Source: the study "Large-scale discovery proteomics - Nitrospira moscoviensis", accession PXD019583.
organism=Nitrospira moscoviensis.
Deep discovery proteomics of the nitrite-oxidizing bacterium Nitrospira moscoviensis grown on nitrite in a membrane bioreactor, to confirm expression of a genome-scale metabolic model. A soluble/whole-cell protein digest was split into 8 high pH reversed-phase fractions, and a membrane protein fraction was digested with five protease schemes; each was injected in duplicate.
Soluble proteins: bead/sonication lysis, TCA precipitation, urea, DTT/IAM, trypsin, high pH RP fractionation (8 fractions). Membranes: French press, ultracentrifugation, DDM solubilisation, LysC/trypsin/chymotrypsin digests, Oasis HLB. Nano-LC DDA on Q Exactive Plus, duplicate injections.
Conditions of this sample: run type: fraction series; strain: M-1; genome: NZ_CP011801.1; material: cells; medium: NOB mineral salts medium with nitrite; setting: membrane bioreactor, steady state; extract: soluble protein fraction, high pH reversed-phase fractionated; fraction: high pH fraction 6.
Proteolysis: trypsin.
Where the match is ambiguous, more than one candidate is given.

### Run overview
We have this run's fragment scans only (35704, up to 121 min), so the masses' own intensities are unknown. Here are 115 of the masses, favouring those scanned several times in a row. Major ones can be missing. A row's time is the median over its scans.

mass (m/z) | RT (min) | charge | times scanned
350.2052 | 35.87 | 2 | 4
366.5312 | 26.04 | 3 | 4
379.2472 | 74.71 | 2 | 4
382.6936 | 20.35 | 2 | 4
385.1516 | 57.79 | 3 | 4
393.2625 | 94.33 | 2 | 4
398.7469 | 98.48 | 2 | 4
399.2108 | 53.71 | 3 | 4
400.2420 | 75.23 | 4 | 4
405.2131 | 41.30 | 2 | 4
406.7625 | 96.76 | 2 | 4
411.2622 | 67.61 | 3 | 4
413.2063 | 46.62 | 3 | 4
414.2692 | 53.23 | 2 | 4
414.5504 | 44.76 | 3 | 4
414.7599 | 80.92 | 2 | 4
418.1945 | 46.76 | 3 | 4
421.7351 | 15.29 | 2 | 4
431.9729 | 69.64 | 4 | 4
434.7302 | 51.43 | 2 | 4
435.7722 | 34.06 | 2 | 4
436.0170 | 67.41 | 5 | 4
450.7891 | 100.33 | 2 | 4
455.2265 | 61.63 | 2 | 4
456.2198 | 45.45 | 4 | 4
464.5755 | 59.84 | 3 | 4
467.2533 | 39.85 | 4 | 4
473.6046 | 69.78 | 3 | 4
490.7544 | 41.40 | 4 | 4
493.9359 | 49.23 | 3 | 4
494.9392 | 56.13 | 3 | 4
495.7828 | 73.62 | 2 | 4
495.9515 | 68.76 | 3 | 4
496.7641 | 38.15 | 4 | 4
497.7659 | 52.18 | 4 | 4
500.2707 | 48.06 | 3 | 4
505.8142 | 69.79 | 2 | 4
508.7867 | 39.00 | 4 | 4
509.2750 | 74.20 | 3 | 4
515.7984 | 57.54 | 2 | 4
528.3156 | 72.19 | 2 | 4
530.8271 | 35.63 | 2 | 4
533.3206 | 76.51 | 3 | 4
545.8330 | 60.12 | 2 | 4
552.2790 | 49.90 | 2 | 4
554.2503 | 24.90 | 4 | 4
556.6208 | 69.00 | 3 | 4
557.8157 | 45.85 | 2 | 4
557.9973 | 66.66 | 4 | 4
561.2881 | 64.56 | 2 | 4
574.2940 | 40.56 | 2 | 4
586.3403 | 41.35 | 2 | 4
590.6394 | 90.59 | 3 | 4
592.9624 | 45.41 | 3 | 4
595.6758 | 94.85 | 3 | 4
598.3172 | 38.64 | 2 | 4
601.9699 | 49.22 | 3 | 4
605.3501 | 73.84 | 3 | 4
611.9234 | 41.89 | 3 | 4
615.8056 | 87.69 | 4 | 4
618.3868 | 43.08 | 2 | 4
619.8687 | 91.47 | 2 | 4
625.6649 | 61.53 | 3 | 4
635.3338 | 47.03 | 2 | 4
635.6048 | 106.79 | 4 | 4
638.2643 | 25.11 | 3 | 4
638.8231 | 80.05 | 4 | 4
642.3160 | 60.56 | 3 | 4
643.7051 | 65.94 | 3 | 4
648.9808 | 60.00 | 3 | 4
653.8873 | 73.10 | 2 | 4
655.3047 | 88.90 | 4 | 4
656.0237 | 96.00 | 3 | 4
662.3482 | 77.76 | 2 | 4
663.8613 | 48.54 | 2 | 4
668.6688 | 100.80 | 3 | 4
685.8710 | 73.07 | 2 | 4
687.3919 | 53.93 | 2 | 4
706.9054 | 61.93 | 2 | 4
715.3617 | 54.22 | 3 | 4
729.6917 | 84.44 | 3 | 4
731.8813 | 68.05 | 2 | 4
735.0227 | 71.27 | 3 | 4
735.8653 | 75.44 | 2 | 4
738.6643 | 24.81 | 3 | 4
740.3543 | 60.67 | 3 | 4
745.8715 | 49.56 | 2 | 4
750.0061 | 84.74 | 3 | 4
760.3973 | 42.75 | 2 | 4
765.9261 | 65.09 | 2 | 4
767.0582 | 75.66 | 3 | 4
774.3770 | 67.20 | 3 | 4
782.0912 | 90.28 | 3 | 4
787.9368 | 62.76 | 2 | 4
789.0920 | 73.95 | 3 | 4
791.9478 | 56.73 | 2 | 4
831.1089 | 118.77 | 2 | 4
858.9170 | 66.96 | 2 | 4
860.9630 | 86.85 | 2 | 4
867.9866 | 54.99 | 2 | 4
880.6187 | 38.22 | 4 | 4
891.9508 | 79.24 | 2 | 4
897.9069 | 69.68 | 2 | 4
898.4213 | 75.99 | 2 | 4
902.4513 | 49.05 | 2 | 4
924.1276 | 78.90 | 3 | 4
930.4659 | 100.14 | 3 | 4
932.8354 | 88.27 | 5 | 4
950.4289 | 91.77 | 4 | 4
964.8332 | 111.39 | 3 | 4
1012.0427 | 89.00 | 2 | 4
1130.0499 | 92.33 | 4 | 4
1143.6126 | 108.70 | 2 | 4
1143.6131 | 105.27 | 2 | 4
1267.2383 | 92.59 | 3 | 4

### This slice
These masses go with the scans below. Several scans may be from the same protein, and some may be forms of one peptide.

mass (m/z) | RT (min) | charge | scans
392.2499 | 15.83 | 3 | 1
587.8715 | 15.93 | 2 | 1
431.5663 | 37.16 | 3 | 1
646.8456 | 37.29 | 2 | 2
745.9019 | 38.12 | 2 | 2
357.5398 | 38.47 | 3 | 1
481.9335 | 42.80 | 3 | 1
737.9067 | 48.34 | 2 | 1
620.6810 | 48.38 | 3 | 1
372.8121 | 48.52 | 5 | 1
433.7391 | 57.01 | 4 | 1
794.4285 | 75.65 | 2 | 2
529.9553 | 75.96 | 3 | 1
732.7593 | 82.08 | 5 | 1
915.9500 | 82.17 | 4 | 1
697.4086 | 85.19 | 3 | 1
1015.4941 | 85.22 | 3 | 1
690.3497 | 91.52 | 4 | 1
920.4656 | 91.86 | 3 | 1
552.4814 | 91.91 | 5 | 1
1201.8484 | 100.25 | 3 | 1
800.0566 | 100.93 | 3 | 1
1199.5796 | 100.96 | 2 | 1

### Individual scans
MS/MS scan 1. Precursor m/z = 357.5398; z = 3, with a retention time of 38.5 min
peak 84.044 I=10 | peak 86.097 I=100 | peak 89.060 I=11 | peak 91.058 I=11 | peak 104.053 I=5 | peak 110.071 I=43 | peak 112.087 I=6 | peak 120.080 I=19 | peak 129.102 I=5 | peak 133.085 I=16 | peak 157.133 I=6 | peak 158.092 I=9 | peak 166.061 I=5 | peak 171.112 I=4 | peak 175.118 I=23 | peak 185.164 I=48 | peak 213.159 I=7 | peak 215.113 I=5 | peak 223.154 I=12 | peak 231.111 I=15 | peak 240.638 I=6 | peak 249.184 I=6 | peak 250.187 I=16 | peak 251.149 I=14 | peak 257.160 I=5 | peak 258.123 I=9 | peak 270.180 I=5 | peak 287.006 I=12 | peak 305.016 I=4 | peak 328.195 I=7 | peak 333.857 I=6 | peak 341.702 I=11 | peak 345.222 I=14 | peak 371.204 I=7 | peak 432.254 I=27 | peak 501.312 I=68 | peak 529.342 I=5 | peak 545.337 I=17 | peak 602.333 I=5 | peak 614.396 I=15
Peak annotations: 84.044 imm Q-NH3 | 86.097 imm L/I | 110.071 imm H | 112.087 imm R-NH3 | 120.080 imm F | 158.092 y1-NH3 | 171.112 internal AV | 175.118 y1 | 223.154 internal LH-CO | 251.149 internal LH | 257.160 y2-NH3 | 258.123 b2-H2O | 328.195 y3-NH3 | 341.702 y6++ | 345.222 y3 | 371.204 b3-H2O | 432.254 y4 | 545.337 y5
Rank 1: QFLHISAVR
Probability correct: 99%
From: Trehalose synthase (treT, A0A0K2GH21)

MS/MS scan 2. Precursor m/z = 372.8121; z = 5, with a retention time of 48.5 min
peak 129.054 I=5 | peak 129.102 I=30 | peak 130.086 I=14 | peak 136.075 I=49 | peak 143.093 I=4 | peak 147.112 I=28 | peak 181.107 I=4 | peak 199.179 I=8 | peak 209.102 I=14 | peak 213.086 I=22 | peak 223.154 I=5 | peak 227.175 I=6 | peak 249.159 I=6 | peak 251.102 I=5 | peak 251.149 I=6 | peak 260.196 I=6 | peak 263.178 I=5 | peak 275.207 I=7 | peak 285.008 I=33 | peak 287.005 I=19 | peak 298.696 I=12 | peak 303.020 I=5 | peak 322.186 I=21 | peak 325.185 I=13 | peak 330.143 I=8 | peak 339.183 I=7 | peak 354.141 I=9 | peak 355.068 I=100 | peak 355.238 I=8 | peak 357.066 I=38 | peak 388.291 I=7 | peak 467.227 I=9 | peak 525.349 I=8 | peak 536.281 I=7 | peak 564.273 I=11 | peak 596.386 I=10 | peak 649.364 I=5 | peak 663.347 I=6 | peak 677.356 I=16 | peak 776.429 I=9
Peak annotations: 129.102 y1-H2O | 130.086 y1-NH3 | 136.075 imm Y | 147.112 y1 | 263.178 y4++ | 275.207 y2 | 298.696 y5++ | 322.186 internal LAH | 339.183 b6++ | 354.141 internal SEH | 355.238 y6++ | 388.291 y3 | 467.227 b4 | 525.349 y4 | 536.281 a5 | 564.273 b5 | 596.386 y5 | 649.364 a6 | 677.356 b6 | 776.429 b7
Rank 1: LSEHPIVPDYLAHIKK
Probability correct: 99%
From: Bifunctional Phosphomannomutase/phosphoglucomutase (manB, A0A0K2GFY5)

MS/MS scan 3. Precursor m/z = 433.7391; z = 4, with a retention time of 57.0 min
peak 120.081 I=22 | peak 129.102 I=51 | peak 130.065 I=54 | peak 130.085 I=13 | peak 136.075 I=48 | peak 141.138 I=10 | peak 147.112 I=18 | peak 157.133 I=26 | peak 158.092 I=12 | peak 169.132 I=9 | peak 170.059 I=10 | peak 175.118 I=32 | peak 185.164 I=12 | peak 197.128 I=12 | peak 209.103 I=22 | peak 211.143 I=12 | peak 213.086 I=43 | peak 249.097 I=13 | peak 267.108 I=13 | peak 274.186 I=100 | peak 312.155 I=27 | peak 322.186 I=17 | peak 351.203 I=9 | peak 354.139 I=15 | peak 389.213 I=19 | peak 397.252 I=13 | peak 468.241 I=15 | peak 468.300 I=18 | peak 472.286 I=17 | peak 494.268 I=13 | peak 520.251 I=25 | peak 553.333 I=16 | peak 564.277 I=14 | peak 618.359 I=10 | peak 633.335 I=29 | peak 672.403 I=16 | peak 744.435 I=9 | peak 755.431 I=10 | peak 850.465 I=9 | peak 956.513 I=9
Compared with scan 2, the neutral mass is about 128.10 Da lighter. Shared peaks include that scan's b5 and y1. Moved by the same mass: that scan's y4 to 397.252 (y3 here).
Peak annotations: 129.102 y1-H2O | 130.085 y1-NH3 | 136.075 imm Y | 147.112 y1 | 312.155 b3-H2O | 322.186 internal LAH | 354.139 internal SEH | 397.252 y3 | 564.277 b5 | 744.435 y6 | 956.513 y8
Rank 1: LSEHPIVPDYLAHIK
Probability correct: 90%
From: Bifunctional Phosphomannomutase/phosphoglucomutase (manB, A0A0K2GFY5)

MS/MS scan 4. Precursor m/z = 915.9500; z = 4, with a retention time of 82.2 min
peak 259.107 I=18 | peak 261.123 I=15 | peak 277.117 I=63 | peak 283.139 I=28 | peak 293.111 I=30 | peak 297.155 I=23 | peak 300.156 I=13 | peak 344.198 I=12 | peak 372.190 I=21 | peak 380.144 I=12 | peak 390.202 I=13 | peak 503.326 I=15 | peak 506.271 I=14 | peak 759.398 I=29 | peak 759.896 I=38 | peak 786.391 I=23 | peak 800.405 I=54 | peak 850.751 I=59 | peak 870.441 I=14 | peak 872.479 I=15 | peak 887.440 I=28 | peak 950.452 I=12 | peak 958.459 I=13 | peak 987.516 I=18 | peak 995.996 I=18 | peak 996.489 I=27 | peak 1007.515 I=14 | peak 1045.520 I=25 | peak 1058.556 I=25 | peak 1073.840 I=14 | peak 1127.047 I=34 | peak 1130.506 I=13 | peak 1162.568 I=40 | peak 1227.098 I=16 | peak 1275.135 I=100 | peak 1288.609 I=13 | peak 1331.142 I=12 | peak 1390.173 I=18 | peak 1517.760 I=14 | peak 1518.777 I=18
Peak annotations: 259.107 b2-H2O | 261.123 internal YP | 277.117 b2 | 293.111 internal YE | 297.155 internal PQA | 372.190 b3-H2O | 380.144 internal YES | 390.202 b3 | 506.271 y4 | 800.405 y13++ | 995.996 y16++ | 996.489 y16++ 13C | 1045.520 y17++ | 1127.047 y18++ | 1162.568 y19++ | 1275.135 y21++
Rank 1: EFIYESLTQPQAYVYLDYRHEGPPKEYPAR with an M+1 precursor
Probability correct: 85%
From: Putative Cytochrome c (NITMOv2_0738, A0A0K2G8I9)

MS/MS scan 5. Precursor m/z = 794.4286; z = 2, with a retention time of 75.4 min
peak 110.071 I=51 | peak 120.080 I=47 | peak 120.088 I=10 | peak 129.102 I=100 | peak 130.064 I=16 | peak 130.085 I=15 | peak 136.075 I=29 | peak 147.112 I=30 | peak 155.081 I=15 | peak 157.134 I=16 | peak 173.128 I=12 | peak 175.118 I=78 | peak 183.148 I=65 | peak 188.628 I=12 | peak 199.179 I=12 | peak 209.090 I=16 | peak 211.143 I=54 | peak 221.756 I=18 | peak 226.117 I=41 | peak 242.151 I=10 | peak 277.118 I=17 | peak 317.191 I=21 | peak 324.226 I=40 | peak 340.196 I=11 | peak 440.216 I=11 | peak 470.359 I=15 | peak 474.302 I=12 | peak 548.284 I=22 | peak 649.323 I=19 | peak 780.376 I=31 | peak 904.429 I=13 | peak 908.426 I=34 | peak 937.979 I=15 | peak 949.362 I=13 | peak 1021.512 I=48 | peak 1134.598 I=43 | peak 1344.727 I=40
Peak annotations: 120.080 imm F | 175.118 y1 | 226.117 b2-H2O | 324.226 internal PIL | 548.284 y4 | 649.323 y5 | 780.376 y6 | 908.426 y7 | 1021.512 y8 | 1134.598 y9 | 1344.727 y11
Rank 1: DKPILLQMTPFER
Probability correct: 95%
From: Trehalose synthase (treT, A0A0K2GH21)

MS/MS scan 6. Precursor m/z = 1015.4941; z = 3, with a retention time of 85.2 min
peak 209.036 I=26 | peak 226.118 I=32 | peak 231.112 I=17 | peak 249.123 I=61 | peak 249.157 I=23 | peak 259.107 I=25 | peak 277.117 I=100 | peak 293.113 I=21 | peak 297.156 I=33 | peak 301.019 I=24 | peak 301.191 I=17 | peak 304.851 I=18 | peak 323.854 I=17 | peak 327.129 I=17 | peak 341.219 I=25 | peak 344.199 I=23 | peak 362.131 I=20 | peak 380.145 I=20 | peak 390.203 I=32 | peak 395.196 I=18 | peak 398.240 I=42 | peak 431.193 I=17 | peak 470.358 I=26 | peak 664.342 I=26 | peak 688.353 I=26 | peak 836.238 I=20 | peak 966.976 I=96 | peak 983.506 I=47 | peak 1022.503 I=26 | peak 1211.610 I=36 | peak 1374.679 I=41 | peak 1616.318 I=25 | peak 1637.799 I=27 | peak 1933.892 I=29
Peak annotations: 226.118 internal QP | 249.123 a2 | 259.107 b2-H2O | 277.117 b2 | 293.113 internal YE | 297.156 internal PQA | 341.219 y3 | 380.145 internal YES | 390.203 b3 | 398.240 y4 | 664.342 y6 | 966.976 y16++ | 983.506 y8 | 1022.503 y17-NH3++ | 1211.610 y10 | 1374.679 y11
Rank 1: EFIYESLTQPQAYVYLDYRHEGPPK with an M+1 precursor
Probability correct: 90%
From: Putative Cytochrome c (NITMOv2_0738, A0A0K2G8I9)

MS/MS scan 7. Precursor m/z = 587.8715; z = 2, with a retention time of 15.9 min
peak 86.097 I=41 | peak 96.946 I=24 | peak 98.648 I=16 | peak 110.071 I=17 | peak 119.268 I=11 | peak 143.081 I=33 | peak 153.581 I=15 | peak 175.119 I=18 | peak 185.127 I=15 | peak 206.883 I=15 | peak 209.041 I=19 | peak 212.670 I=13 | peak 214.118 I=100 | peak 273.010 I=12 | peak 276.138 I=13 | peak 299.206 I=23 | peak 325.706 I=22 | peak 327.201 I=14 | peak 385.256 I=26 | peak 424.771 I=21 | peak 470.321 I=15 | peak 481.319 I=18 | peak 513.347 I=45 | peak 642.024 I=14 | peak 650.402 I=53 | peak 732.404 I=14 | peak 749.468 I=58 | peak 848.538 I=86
Peak annotations: 86.097 imm L/I | 110.071 imm H | 143.081 b2 | 175.119 y1 | 185.127 internal AI | 214.118 b3 | 299.206 a4 | 325.706 y5++ | 327.201 b4 | 385.256 y3 | 424.771 y7++ | 481.319 y8++ | 513.347 y4 | 650.402 y5 | 749.468 y6 | 848.538 y7
Rank 1: AAAIVVHKPLR
Probability correct: 99%
From: Trehalose synthase (treT, A0A0K2GH21)

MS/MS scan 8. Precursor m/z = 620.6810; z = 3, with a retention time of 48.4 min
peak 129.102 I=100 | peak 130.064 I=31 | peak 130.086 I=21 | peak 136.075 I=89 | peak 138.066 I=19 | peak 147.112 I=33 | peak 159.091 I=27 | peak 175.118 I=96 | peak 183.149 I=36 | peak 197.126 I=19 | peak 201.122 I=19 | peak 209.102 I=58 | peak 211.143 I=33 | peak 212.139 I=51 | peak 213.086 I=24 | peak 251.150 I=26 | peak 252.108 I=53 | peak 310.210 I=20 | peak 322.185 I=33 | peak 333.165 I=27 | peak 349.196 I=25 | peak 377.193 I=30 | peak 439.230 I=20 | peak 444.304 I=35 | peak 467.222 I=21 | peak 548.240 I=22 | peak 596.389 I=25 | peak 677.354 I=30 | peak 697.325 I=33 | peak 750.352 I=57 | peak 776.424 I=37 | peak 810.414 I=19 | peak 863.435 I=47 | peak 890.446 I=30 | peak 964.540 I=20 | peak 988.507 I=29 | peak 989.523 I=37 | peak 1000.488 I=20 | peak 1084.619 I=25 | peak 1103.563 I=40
Same neutral mass as scan 2, in a different charge state and at about the same time. The peaks in common include scan 2's b4, b6, b7, y1 and y5.
Peak annotations: 129.102 y1-H2O | 130.086 y1-NH3 | 136.075 imm Y | 147.112 y1 | 201.122 b2 | 310.210 internal PIV | 322.185 internal LAH | 439.230 a4 | 467.222 b4 | 596.389 y5 | 677.354 b6 | 697.325 internal PDYLAH | 776.424 b7 | 988.507 b9 | 1084.619 y9
Rank 1: LSEHPIVPDYLAHIKK
Probability correct: 90%
From: Bifunctional Phosphomannomutase/phosphoglucomutase (manB, A0A0K2GFY5)

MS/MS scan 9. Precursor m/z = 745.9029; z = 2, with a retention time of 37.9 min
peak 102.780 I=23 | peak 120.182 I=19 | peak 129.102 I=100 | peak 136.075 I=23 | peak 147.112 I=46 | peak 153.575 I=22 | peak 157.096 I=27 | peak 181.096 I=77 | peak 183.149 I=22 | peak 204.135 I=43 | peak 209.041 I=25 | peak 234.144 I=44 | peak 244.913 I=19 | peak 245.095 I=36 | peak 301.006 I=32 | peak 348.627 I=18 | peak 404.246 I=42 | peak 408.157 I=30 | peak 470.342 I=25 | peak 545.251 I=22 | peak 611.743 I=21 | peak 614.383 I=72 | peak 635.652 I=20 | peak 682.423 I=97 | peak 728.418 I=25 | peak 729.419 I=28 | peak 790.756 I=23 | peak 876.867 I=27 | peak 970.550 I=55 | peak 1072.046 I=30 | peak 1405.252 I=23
Peak annotations: 129.102 y1-H2O | 136.075 imm Y | 147.112 y1 | 181.096 b2-CH4SO | 234.144 y2 | 245.095 b2 | 404.246 y4 | 408.157 b3 | 614.383 y6 | 728.418 y7 | 970.550 y9
Rank 1: M(ox)PYINKNPIGLSK
Probability correct: 99%
From: Putative Cytochrome c (NITMOv2_0738, A0A0K2G8I9)

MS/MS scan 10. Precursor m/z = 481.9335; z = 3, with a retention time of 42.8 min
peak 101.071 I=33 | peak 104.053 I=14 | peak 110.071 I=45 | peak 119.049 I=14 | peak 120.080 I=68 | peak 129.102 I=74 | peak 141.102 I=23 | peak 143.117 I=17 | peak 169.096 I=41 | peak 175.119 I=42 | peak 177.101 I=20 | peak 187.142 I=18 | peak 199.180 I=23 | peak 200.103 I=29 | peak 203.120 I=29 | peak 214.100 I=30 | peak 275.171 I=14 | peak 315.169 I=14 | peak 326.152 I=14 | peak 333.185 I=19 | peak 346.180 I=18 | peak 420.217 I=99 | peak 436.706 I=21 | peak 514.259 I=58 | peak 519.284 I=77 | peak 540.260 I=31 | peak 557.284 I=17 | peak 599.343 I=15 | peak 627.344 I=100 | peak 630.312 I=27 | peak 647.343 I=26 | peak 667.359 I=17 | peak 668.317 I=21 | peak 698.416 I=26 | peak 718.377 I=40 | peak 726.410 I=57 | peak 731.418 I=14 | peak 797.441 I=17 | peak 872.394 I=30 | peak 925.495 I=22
Peak annotations: 101.071 imm Q | 120.080 b2-NH3++ | 175.119 y1 | 200.103 internal AQ | 315.169 y6-H2O++ | 333.185 y3 | 420.217 y4 | 514.259 b4 | 519.284 y5 | 599.343 a5 | 627.344 b5 | 630.312 y6-NH3 | 647.343 y6 | 698.416 a6 | 718.377 y7 | 726.410 b6 | 797.441 b7 | 925.495 b8
Rank 1: RVEELVAQVSGTR
Probability correct: 99%
From: Pup--protein ligase (pafA, A0A0K2GG80)

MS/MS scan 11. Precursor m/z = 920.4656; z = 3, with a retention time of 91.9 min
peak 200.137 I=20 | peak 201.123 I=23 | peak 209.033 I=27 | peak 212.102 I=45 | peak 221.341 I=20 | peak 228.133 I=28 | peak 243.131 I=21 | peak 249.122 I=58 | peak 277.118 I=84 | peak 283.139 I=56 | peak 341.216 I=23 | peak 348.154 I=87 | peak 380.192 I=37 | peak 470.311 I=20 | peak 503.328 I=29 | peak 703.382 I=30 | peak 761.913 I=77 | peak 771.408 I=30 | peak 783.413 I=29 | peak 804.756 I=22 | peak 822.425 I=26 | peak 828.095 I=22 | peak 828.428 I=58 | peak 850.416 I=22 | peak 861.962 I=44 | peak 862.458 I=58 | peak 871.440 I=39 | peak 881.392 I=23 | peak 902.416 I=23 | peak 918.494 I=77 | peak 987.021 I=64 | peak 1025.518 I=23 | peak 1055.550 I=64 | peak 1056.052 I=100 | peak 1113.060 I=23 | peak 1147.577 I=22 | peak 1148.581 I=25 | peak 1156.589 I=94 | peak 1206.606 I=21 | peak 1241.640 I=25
Peak annotations: 243.131 internal EI | 249.122 a2 | 277.118 b2 | 348.154 b3 | 761.913 y13++ | 783.413 y7 | 828.095 y22+++ | 828.428 y22+++ 13C | 861.962 y15++ | 862.458 y15++ 13C | 918.494 y16++ | 987.021 y17++ | 1025.518 y9 | 1055.550 y18++ | 1056.052 y18++ 13C | 1113.060 y19++ | 1147.577 y20-H2O++ | 1156.589 y20++ | 1241.640 y22++
Rank 1: FEAVSDHHLAEIRDIIESELAHAR with an M+1 precursor
Probability correct: 90%
From: Bifunctional Phosphomannomutase/phosphoglucomutase (manB, A0A0K2GFY5)

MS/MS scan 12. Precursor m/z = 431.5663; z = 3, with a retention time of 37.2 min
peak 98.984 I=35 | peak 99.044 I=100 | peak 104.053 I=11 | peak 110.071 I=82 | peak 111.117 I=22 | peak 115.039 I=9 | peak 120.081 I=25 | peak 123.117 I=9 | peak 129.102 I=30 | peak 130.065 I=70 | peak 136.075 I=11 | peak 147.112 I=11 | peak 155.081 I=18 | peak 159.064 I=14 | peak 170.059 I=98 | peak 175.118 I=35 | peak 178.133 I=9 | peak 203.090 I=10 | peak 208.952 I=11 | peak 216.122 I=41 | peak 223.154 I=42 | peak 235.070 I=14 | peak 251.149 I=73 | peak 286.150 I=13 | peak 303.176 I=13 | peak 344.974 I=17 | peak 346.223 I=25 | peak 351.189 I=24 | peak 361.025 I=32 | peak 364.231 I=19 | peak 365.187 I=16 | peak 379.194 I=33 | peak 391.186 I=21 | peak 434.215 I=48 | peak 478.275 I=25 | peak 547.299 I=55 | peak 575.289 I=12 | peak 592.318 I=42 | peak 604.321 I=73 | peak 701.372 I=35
Peak annotations: 104.053 imm M | 110.071 imm H | 155.081 internal PG | 175.118 y1 | 223.154 a2 | 251.149 b2 | 286.150 y2-NH3 | 303.176 y2 | 346.223 b3-H2O | 351.189 y6++ | 364.231 b3 | 365.187 b7-NH3++ | 434.215 y3 | 478.275 b4 | 547.299 y4 | 575.289 b5-NH3 | 592.318 b5 | 604.321 y5 | 701.372 y6
Rank 1: HLLNNPGLMQR
Probability correct: 99%
From: Trehalose synthase (treT, A0A0K2GH21)

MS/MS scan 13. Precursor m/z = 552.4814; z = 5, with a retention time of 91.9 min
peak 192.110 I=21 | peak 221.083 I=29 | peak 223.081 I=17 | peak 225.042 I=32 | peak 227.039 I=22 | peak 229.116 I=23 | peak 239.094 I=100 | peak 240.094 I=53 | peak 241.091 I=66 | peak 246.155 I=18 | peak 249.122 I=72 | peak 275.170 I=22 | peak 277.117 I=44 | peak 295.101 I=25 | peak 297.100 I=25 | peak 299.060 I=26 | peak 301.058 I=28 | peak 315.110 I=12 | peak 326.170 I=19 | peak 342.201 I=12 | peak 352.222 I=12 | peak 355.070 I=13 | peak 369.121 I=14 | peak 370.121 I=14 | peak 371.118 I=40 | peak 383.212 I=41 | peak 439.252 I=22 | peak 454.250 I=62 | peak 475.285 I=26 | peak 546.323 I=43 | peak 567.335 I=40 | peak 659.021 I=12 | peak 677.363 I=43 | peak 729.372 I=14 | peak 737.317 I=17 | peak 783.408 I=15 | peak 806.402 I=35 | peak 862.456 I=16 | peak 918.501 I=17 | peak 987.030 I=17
Peak annotations: 192.110 y3++ | 246.155 y2 | 249.122 a2 | 277.117 b2 | 342.201 internal DII | 383.212 y3 | 454.250 y4 | 567.335 y5 | 783.408 y7 | 918.501 y16++ | 987.030 y17++
Rank 1: FEAVSDHHLAEIRDIIESELAHAR
Probability correct: 90%
From: Bifunctional Phosphomannomutase/phosphoglucomutase (manB, A0A0K2GFY5)
Likely also present: IAYEEMLEMASLGAK (3+, m/z 552.60): 275.170 y3 | 475.285 y5 | 546.323 y6 | 677.363 y7 | 737.317 b6 | 806.402 y8

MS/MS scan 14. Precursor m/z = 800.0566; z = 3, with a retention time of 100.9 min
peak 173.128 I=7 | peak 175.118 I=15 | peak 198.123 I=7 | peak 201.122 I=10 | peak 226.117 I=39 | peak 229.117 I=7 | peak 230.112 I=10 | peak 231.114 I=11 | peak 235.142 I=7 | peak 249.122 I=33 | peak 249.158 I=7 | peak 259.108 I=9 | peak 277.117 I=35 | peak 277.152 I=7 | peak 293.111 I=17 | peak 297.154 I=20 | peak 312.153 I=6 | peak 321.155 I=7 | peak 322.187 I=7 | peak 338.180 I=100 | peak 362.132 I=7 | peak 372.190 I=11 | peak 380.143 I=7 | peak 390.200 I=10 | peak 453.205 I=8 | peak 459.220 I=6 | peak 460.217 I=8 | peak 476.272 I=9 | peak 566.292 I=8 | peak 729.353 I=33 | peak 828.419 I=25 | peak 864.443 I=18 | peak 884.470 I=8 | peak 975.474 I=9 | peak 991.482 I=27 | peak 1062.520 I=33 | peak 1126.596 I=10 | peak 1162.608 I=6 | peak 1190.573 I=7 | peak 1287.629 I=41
Peak annotations: 173.128 internal SL-CO | 175.118 y1 | 198.123 internal QP-CO | 201.122 internal SL | 226.117 internal QP | 229.117 internal LD | 230.112 internal TQ | 249.122 a2 | 249.158 internal IY-CO | 259.108 b2-H2O | 277.117 b2 | 277.152 internal IY | 293.111 internal YE | 297.154 internal PQA | 321.155 y2-NH3 | 338.180 y2 | 362.132 internal YES-H2O | 372.190 b3-H2O | 380.143 internal YES | 390.200 b3 | 453.205 y3 | 460.217 internal PQAY | 566.292 y4 | 729.353 y5 | 828.419 y6 | 991.482 y7 | 1062.520 y8 | 1190.573 y9 | 1287.629 y10
Rank 1: EFIYESLTQPQAYVYLDYR
Probability correct: 99%
From: Putative Cytochrome c (NITMOv2_0738, A0A0K2G8I9)

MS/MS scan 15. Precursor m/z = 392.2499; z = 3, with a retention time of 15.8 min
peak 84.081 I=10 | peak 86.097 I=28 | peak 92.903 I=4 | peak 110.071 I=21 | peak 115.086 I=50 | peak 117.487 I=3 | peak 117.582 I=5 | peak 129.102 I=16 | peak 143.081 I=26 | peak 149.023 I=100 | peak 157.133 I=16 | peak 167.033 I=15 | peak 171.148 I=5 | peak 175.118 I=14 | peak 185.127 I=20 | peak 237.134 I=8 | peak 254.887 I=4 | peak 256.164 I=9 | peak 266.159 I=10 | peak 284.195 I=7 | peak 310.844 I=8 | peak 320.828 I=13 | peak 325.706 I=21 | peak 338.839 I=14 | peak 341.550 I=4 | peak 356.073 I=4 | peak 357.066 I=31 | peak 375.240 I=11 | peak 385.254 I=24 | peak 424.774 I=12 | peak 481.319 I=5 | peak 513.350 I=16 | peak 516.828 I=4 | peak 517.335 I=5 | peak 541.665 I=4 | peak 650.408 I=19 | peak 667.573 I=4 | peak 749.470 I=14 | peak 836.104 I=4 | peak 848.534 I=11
Same neutral mass as scan 7, at another charge and at about the same time. Shared peaks include scan 7's y3, y4, y5, y5++, y6, y7, y7++ and y8++.
Peak annotations: 84.081 imm K-NH3 | 86.097 imm L/I | 110.071 imm H | 115.086 a2 | 143.081 b2 | 157.133 internal AI-CO | 175.118 y1 | 185.127 internal AI | 237.134 internal VH | 256.164 internal AAI | 266.159 internal HK | 284.195 internal AIV | 325.706 y5++ | 375.240 y6++ | 385.254 y3 | 424.774 y7++ | 481.319 y8++ | 513.350 y4 | 516.828 y9++ | 517.335 y9++ 13C | 650.408 y5 | 749.470 y6 | 848.534 y7
Rank 1: AAAIVVHKPLR
Probability correct: 99%
From: Trehalose synthase (treT, A0A0K2GH21)

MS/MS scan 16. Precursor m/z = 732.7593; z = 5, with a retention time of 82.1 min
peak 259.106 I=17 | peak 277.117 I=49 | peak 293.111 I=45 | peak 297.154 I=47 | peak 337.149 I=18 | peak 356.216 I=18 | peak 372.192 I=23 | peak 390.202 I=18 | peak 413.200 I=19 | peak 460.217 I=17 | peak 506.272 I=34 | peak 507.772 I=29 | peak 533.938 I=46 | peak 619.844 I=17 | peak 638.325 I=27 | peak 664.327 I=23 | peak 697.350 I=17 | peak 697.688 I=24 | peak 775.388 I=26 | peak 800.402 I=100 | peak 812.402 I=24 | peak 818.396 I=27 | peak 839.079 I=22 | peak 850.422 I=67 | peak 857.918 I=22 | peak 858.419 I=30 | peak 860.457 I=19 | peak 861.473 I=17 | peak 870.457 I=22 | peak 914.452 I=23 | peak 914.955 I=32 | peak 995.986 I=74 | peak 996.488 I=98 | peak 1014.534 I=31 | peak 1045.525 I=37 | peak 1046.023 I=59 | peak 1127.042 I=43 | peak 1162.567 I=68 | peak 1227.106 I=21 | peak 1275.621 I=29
Peak annotations: 259.106 b2-H2O | 277.117 b2 | 293.111 internal YE | 297.154 internal PQA | 372.192 b3-H2O | 390.202 b3 | 460.217 internal PQAY | 506.272 y4 | 507.772 y9++ | 533.938 y13+++ | 664.327 y16+++ | 697.350 y17+++ | 697.688 y17+++ 13C | 775.388 y19+++ | 800.402 y13++ | 850.422 y21+++ | 857.918 y14++ | 858.419 y14++ 13C | 860.457 y7 | 914.452 y15++ | 914.955 y15++ 13C | 995.986 y16++ | 996.488 y16++ 13C | 1014.534 y9 | 1045.525 y17++ | 1046.023 y17++ 13C | 1127.042 y18++ | 1162.567 y19++
Rank 1: EFIYESLTQPQAYVYLDYRHEGPPKEYPAR
Probability correct: 90%
From: Putative Cytochrome c (NITMOv2_0738, A0A0K2G8I9)

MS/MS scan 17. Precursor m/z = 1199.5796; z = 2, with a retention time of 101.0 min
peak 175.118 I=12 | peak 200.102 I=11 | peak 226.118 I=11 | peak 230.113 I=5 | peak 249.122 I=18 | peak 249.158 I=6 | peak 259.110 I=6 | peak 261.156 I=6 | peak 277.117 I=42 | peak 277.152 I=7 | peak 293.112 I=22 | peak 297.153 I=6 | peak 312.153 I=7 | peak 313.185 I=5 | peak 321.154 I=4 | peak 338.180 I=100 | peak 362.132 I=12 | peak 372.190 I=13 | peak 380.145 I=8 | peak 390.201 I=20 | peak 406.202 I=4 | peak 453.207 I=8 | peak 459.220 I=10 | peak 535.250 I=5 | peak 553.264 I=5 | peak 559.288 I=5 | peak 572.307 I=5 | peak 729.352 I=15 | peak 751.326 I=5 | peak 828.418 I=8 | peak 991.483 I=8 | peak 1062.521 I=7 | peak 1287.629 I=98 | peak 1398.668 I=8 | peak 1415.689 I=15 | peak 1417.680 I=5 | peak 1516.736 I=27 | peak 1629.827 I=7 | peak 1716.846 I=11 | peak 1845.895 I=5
Same neutral mass as scan 14, in a different charge state and at about the same time. Recurring here: that scan's y1, y2, y3, y5, y6, y7, y8 and y10.
Peak annotations: 175.118 y1 | 200.102 internal QA | 226.118 internal QP | 230.113 internal TQ | 249.122 a2 | 249.158 internal IY-CO | 259.110 b2-H2O | 277.117 b2 | 277.152 internal IY | 293.112 internal YE | 297.153 internal PQA | 321.154 y2-NH3 | 338.180 y2 | 362.132 internal YES-H2O | 372.190 b3-H2O | 380.145 internal YES | 390.201 b3 | 453.207 y3 | 535.250 b4-H2O | 553.264 b4 | 559.288 internal PQAYV | 729.352 y5 | 751.326 b6-H2O | 828.418 y6 | 991.483 y7 | 1062.521 y8 | 1287.629 y10 | 1398.668 y11-NH3 | 1415.689 y11 | 1516.736 y12 | 1629.827 y13 | 1716.846 y14 | 1845.895 y15
Rank 1: EFIYESLTQPQAYVYLDYR
Probability correct: 99%
From: Putative Cytochrome c (NITMOv2_0738, A0A0K2G8I9)

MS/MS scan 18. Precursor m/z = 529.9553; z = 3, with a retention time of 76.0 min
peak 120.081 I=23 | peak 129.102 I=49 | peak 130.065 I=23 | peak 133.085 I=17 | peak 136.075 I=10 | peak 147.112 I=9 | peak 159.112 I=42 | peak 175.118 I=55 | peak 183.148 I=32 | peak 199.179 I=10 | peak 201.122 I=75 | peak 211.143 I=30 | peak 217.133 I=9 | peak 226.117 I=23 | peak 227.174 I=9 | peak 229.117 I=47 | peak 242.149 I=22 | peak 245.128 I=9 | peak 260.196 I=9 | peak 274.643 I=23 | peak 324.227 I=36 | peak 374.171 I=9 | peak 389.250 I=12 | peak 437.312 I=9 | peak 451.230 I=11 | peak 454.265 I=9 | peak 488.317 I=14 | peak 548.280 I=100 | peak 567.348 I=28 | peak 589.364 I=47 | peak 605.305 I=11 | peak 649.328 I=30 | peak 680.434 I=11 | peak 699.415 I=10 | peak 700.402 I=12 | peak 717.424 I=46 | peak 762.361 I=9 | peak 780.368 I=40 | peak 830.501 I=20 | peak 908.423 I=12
Same neutral mass as scan 5, at another charge. Recurring here: that scan's y1, y4, y5, y6 and y7.
Peak annotations: 120.081 imm F | 175.118 y1 | 226.117 y3++ | 274.643 y4++ | 324.227 internal PIL | 374.171 internal PFE | 437.312 internal PILL | 451.230 y3 | 454.265 b4 | 548.280 y4 | 567.348 b5 | 649.328 y5 | 680.434 b6 | 762.361 y6-H2O | 780.368 y6 | 908.423 y7
Rank 1: DKPILLQMTPFER
Probability correct: 99%
From: Trehalose synthase (treT, A0A0K2GH21)

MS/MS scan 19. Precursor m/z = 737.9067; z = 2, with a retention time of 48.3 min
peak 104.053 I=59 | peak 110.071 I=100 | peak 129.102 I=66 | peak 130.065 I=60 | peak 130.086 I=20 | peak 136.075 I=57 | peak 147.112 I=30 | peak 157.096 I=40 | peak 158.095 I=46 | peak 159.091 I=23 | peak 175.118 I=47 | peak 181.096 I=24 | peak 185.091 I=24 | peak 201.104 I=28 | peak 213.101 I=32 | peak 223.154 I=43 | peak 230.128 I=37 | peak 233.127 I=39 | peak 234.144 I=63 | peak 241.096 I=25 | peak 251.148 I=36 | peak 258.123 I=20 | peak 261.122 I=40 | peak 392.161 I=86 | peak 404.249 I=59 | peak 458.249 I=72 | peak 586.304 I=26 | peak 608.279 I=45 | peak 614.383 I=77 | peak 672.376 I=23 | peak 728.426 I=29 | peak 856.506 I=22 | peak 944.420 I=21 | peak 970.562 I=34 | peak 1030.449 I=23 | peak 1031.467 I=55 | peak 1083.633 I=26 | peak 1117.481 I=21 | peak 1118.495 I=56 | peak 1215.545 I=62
Compared with scan 9, the neutral mass is about 15.99 Da lighter. Recurring here: scan 9's y1, y2, y4, y6, y7 and y9. Moved by the same mass: that scan's b3 to 392.161.
Peak annotations: 104.053 imm M | 129.102 y1-H2O | 130.086 y1-NH3 | 136.075 imm Y | 147.112 y1 | 201.104 a2 | 234.144 y2 | 392.161 b3 | 404.249 y4 | 614.383 y6 | 728.426 y7 | 970.562 y9
Rank 1: MPYINKNPIGLSK
Probability correct: 99%
From: Putative Cytochrome c (NITMOv2_0738, A0A0K2G8I9)

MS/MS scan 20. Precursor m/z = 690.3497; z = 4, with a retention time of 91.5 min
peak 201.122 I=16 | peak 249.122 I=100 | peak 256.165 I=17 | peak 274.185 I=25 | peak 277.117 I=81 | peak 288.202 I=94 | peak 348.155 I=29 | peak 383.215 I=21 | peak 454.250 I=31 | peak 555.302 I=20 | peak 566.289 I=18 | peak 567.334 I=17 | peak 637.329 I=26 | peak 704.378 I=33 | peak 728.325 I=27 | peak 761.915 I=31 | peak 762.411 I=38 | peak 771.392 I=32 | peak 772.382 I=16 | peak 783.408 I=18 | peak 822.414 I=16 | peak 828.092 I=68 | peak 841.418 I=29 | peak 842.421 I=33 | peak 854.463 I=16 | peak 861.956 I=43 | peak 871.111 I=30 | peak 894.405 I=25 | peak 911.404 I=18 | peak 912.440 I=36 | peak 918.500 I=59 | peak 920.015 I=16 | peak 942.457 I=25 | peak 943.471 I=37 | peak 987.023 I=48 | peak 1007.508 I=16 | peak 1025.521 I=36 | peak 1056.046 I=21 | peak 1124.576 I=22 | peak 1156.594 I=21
The same neutral mass as scan 13, at another charge and at about the same time. Recurring here: scan 13's b2, y3, y4, y5, y7, y16++ and y17++.
Peak annotations: 249.122 a2 | 277.117 b2 | 348.155 b3 | 383.215 y3 | 454.250 y4 | 567.334 y5 | 761.915 y13++ | 762.411 y13++ 13C | 771.392 y20+++ | 783.408 y7 | 828.092 y22+++ | 861.956 y15++ | 871.111 y23+++ | 912.440 y8 | 918.500 y16++ | 987.023 y17++ | 1007.508 y9-H2O | 1025.521 y9 | 1156.594 y20++
Rank 1: FEAVSDHHLAEIRDIIESELAHAR
Probability correct: 99%
From: Bifunctional Phosphomannomutase/phosphoglucomutase (manB, A0A0K2GFY5)

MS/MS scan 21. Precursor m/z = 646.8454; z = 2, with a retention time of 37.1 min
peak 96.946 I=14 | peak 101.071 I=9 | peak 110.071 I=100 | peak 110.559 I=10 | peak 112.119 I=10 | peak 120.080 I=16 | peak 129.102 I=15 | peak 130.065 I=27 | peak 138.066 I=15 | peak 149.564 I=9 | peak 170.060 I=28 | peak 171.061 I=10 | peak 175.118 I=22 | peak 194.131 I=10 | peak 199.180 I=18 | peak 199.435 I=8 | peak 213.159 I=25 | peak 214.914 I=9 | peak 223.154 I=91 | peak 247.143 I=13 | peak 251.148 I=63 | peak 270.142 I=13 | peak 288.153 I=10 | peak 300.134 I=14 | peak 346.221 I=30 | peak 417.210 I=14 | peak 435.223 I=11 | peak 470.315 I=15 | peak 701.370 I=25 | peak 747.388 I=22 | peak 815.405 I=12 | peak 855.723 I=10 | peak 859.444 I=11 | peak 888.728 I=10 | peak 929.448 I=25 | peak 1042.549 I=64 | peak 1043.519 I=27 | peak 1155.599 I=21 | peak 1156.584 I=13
The same neutral mass as scan 12, in a different charge state and at about the same time. Recurring here: that scan's b2, y1 and y6.
Peak annotations: 101.071 imm Q | 110.071 imm H | 175.118 y1 | 223.154 a2 | 251.148 b2 | 288.153 b5-NH3++ | 346.221 b3-H2O | 701.370 y6 | 815.405 y7 | 929.448 y8 | 1042.549 y9 | 1155.599 y10
Rank 1: HLLNNPGLMQR
Probability correct: 99%
From: Trehalose synthase (treT, A0A0K2GH21)

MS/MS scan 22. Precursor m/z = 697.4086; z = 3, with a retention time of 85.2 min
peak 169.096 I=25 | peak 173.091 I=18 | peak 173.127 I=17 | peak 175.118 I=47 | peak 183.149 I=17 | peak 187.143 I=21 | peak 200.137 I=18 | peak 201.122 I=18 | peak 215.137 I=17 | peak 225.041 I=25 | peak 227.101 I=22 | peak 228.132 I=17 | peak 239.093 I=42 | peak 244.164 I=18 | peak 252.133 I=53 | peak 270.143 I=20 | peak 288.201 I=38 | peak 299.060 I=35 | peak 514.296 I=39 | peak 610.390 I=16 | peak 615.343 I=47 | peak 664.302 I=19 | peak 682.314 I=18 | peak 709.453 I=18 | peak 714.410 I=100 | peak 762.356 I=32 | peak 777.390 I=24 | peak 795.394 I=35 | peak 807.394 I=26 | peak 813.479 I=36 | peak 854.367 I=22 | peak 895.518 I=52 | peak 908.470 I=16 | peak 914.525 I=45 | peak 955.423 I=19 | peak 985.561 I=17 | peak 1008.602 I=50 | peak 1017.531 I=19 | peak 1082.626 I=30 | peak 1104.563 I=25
Peak annotations: 169.096 internal PA | 173.091 internal AT | 173.127 internal LS-CO | 175.118 y1 | 201.122 internal LS | 227.101 internal PE | 252.133 internal PAT-H2O | 270.143 internal PAT | 288.201 y2 | 514.296 y4 | 610.390 b6 | 615.343 y5 | 709.453 b7 | 714.410 y6 | 813.479 y7 | 895.518 b9 | 914.525 y8 | 985.561 y9 | 1008.602 b10
Rank 1: KPLSALVADLPATVVTPEIR
Probability correct: 99%
From: Bifunctional Phosphomannomutase/phosphoglucomutase (manB, A0A0K2GFY5)

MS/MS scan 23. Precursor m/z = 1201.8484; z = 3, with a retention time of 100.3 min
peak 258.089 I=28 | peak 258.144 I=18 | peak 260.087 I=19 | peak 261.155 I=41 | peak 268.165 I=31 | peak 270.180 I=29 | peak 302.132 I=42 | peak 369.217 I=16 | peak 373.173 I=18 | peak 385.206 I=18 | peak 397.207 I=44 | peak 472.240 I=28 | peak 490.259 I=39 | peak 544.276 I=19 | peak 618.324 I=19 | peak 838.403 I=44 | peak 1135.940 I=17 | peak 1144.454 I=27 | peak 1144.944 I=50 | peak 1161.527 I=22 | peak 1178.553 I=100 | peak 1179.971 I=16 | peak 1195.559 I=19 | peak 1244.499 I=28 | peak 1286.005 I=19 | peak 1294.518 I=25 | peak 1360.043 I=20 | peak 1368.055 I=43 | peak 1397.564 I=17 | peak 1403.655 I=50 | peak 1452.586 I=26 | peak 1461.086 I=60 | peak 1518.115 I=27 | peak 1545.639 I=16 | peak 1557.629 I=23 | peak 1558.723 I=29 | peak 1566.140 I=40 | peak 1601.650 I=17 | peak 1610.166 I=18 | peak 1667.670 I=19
Peak annotations: -
Rank 1: unidentified

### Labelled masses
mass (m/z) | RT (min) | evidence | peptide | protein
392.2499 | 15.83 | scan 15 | AAAIVVHKPLR | treT
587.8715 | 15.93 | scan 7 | AAAIVVHKPLR | treT
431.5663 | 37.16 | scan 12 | HLLNNPGLMQR | treT
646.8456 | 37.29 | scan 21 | HLLNNPGLMQR | treT
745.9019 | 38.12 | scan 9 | M(ox)PYINKNPIGLSK | Putative Cytochrome c (A0A0K2G8I9)
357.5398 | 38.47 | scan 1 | QFLHISAVR | treT
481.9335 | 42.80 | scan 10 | RVEELVAQVSGTR | pafA
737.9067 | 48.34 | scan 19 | MPYINKNPIGLSK | Putative Cytochrome c (A0A0K2G8I9)
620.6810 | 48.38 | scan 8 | LSEHPIVPDYLAHIKK | manB
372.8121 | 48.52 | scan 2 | LSEHPIVPDYLAHIKK | manB
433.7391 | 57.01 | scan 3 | LSEHPIVPDYLAHIK | manB
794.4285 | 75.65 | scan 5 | DKPILLQMTPFER | treT
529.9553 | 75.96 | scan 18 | DKPILLQMTPFER | treT
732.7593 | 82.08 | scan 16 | EFIYESLTQPQAYVYLDYRHEGPPKEYPAR | Putative Cytochrome c (A0A0K2G8I9)
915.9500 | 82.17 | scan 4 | EFIYESLTQPQAYVYLDYRHEGPPKEYPAR with an M+1 precursor | Putative Cytochrome c (A0A0K2G8I9)
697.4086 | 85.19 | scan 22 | KPLSALVADLPATVVTPEIR | manB
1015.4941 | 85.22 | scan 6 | EFIYESLTQPQAYVYLDYRHEGPPK with an M+1 precursor | Putative Cytochrome c (A0A0K2G8I9)
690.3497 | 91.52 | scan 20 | FEAVSDHHLAEIRDIIESELAHAR | manB
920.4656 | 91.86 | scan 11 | FEAVSDHHLAEIRDIIESELAHAR with an M+1 precursor | manB
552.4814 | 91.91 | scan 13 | FEAVSDHHLAEIRDIIESELAHAR | manB
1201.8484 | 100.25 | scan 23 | unassigned | -
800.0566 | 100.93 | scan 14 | EFIYESLTQPQAYVYLDYR | Putative Cytochrome c (A0A0K2G8I9)
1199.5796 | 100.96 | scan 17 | EFIYESLTQPQAYVYLDYR | Putative Cytochrome c (A0A0K2G8I9)

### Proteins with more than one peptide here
- Scans 1, 5, 7, 12, 15, 18 and 21: 4 peptides of Trehalose synthase (treT, A0A0K2GH21). These scans cover residues 31-39, 214-226, 297-307 and 357-367 of its 401 residues.
- Scans 2, 3, 8, 11, 13, 20 and 22: 4 peptides of Bifunctional Phosphomannomutase/phosphoglucomutase (manB, A0A0K2GFY5). These scans cover residues 140-155, 350-369 and 438-461 of its 477 residues.
- Scans 4, 6, 9, 14, 16, 17 and 19: 4 peptides of Putative Cytochrome c (NITMOv2_0738, A0A0K2G8I9). These scans cover residues 115-157 of its 207 residues.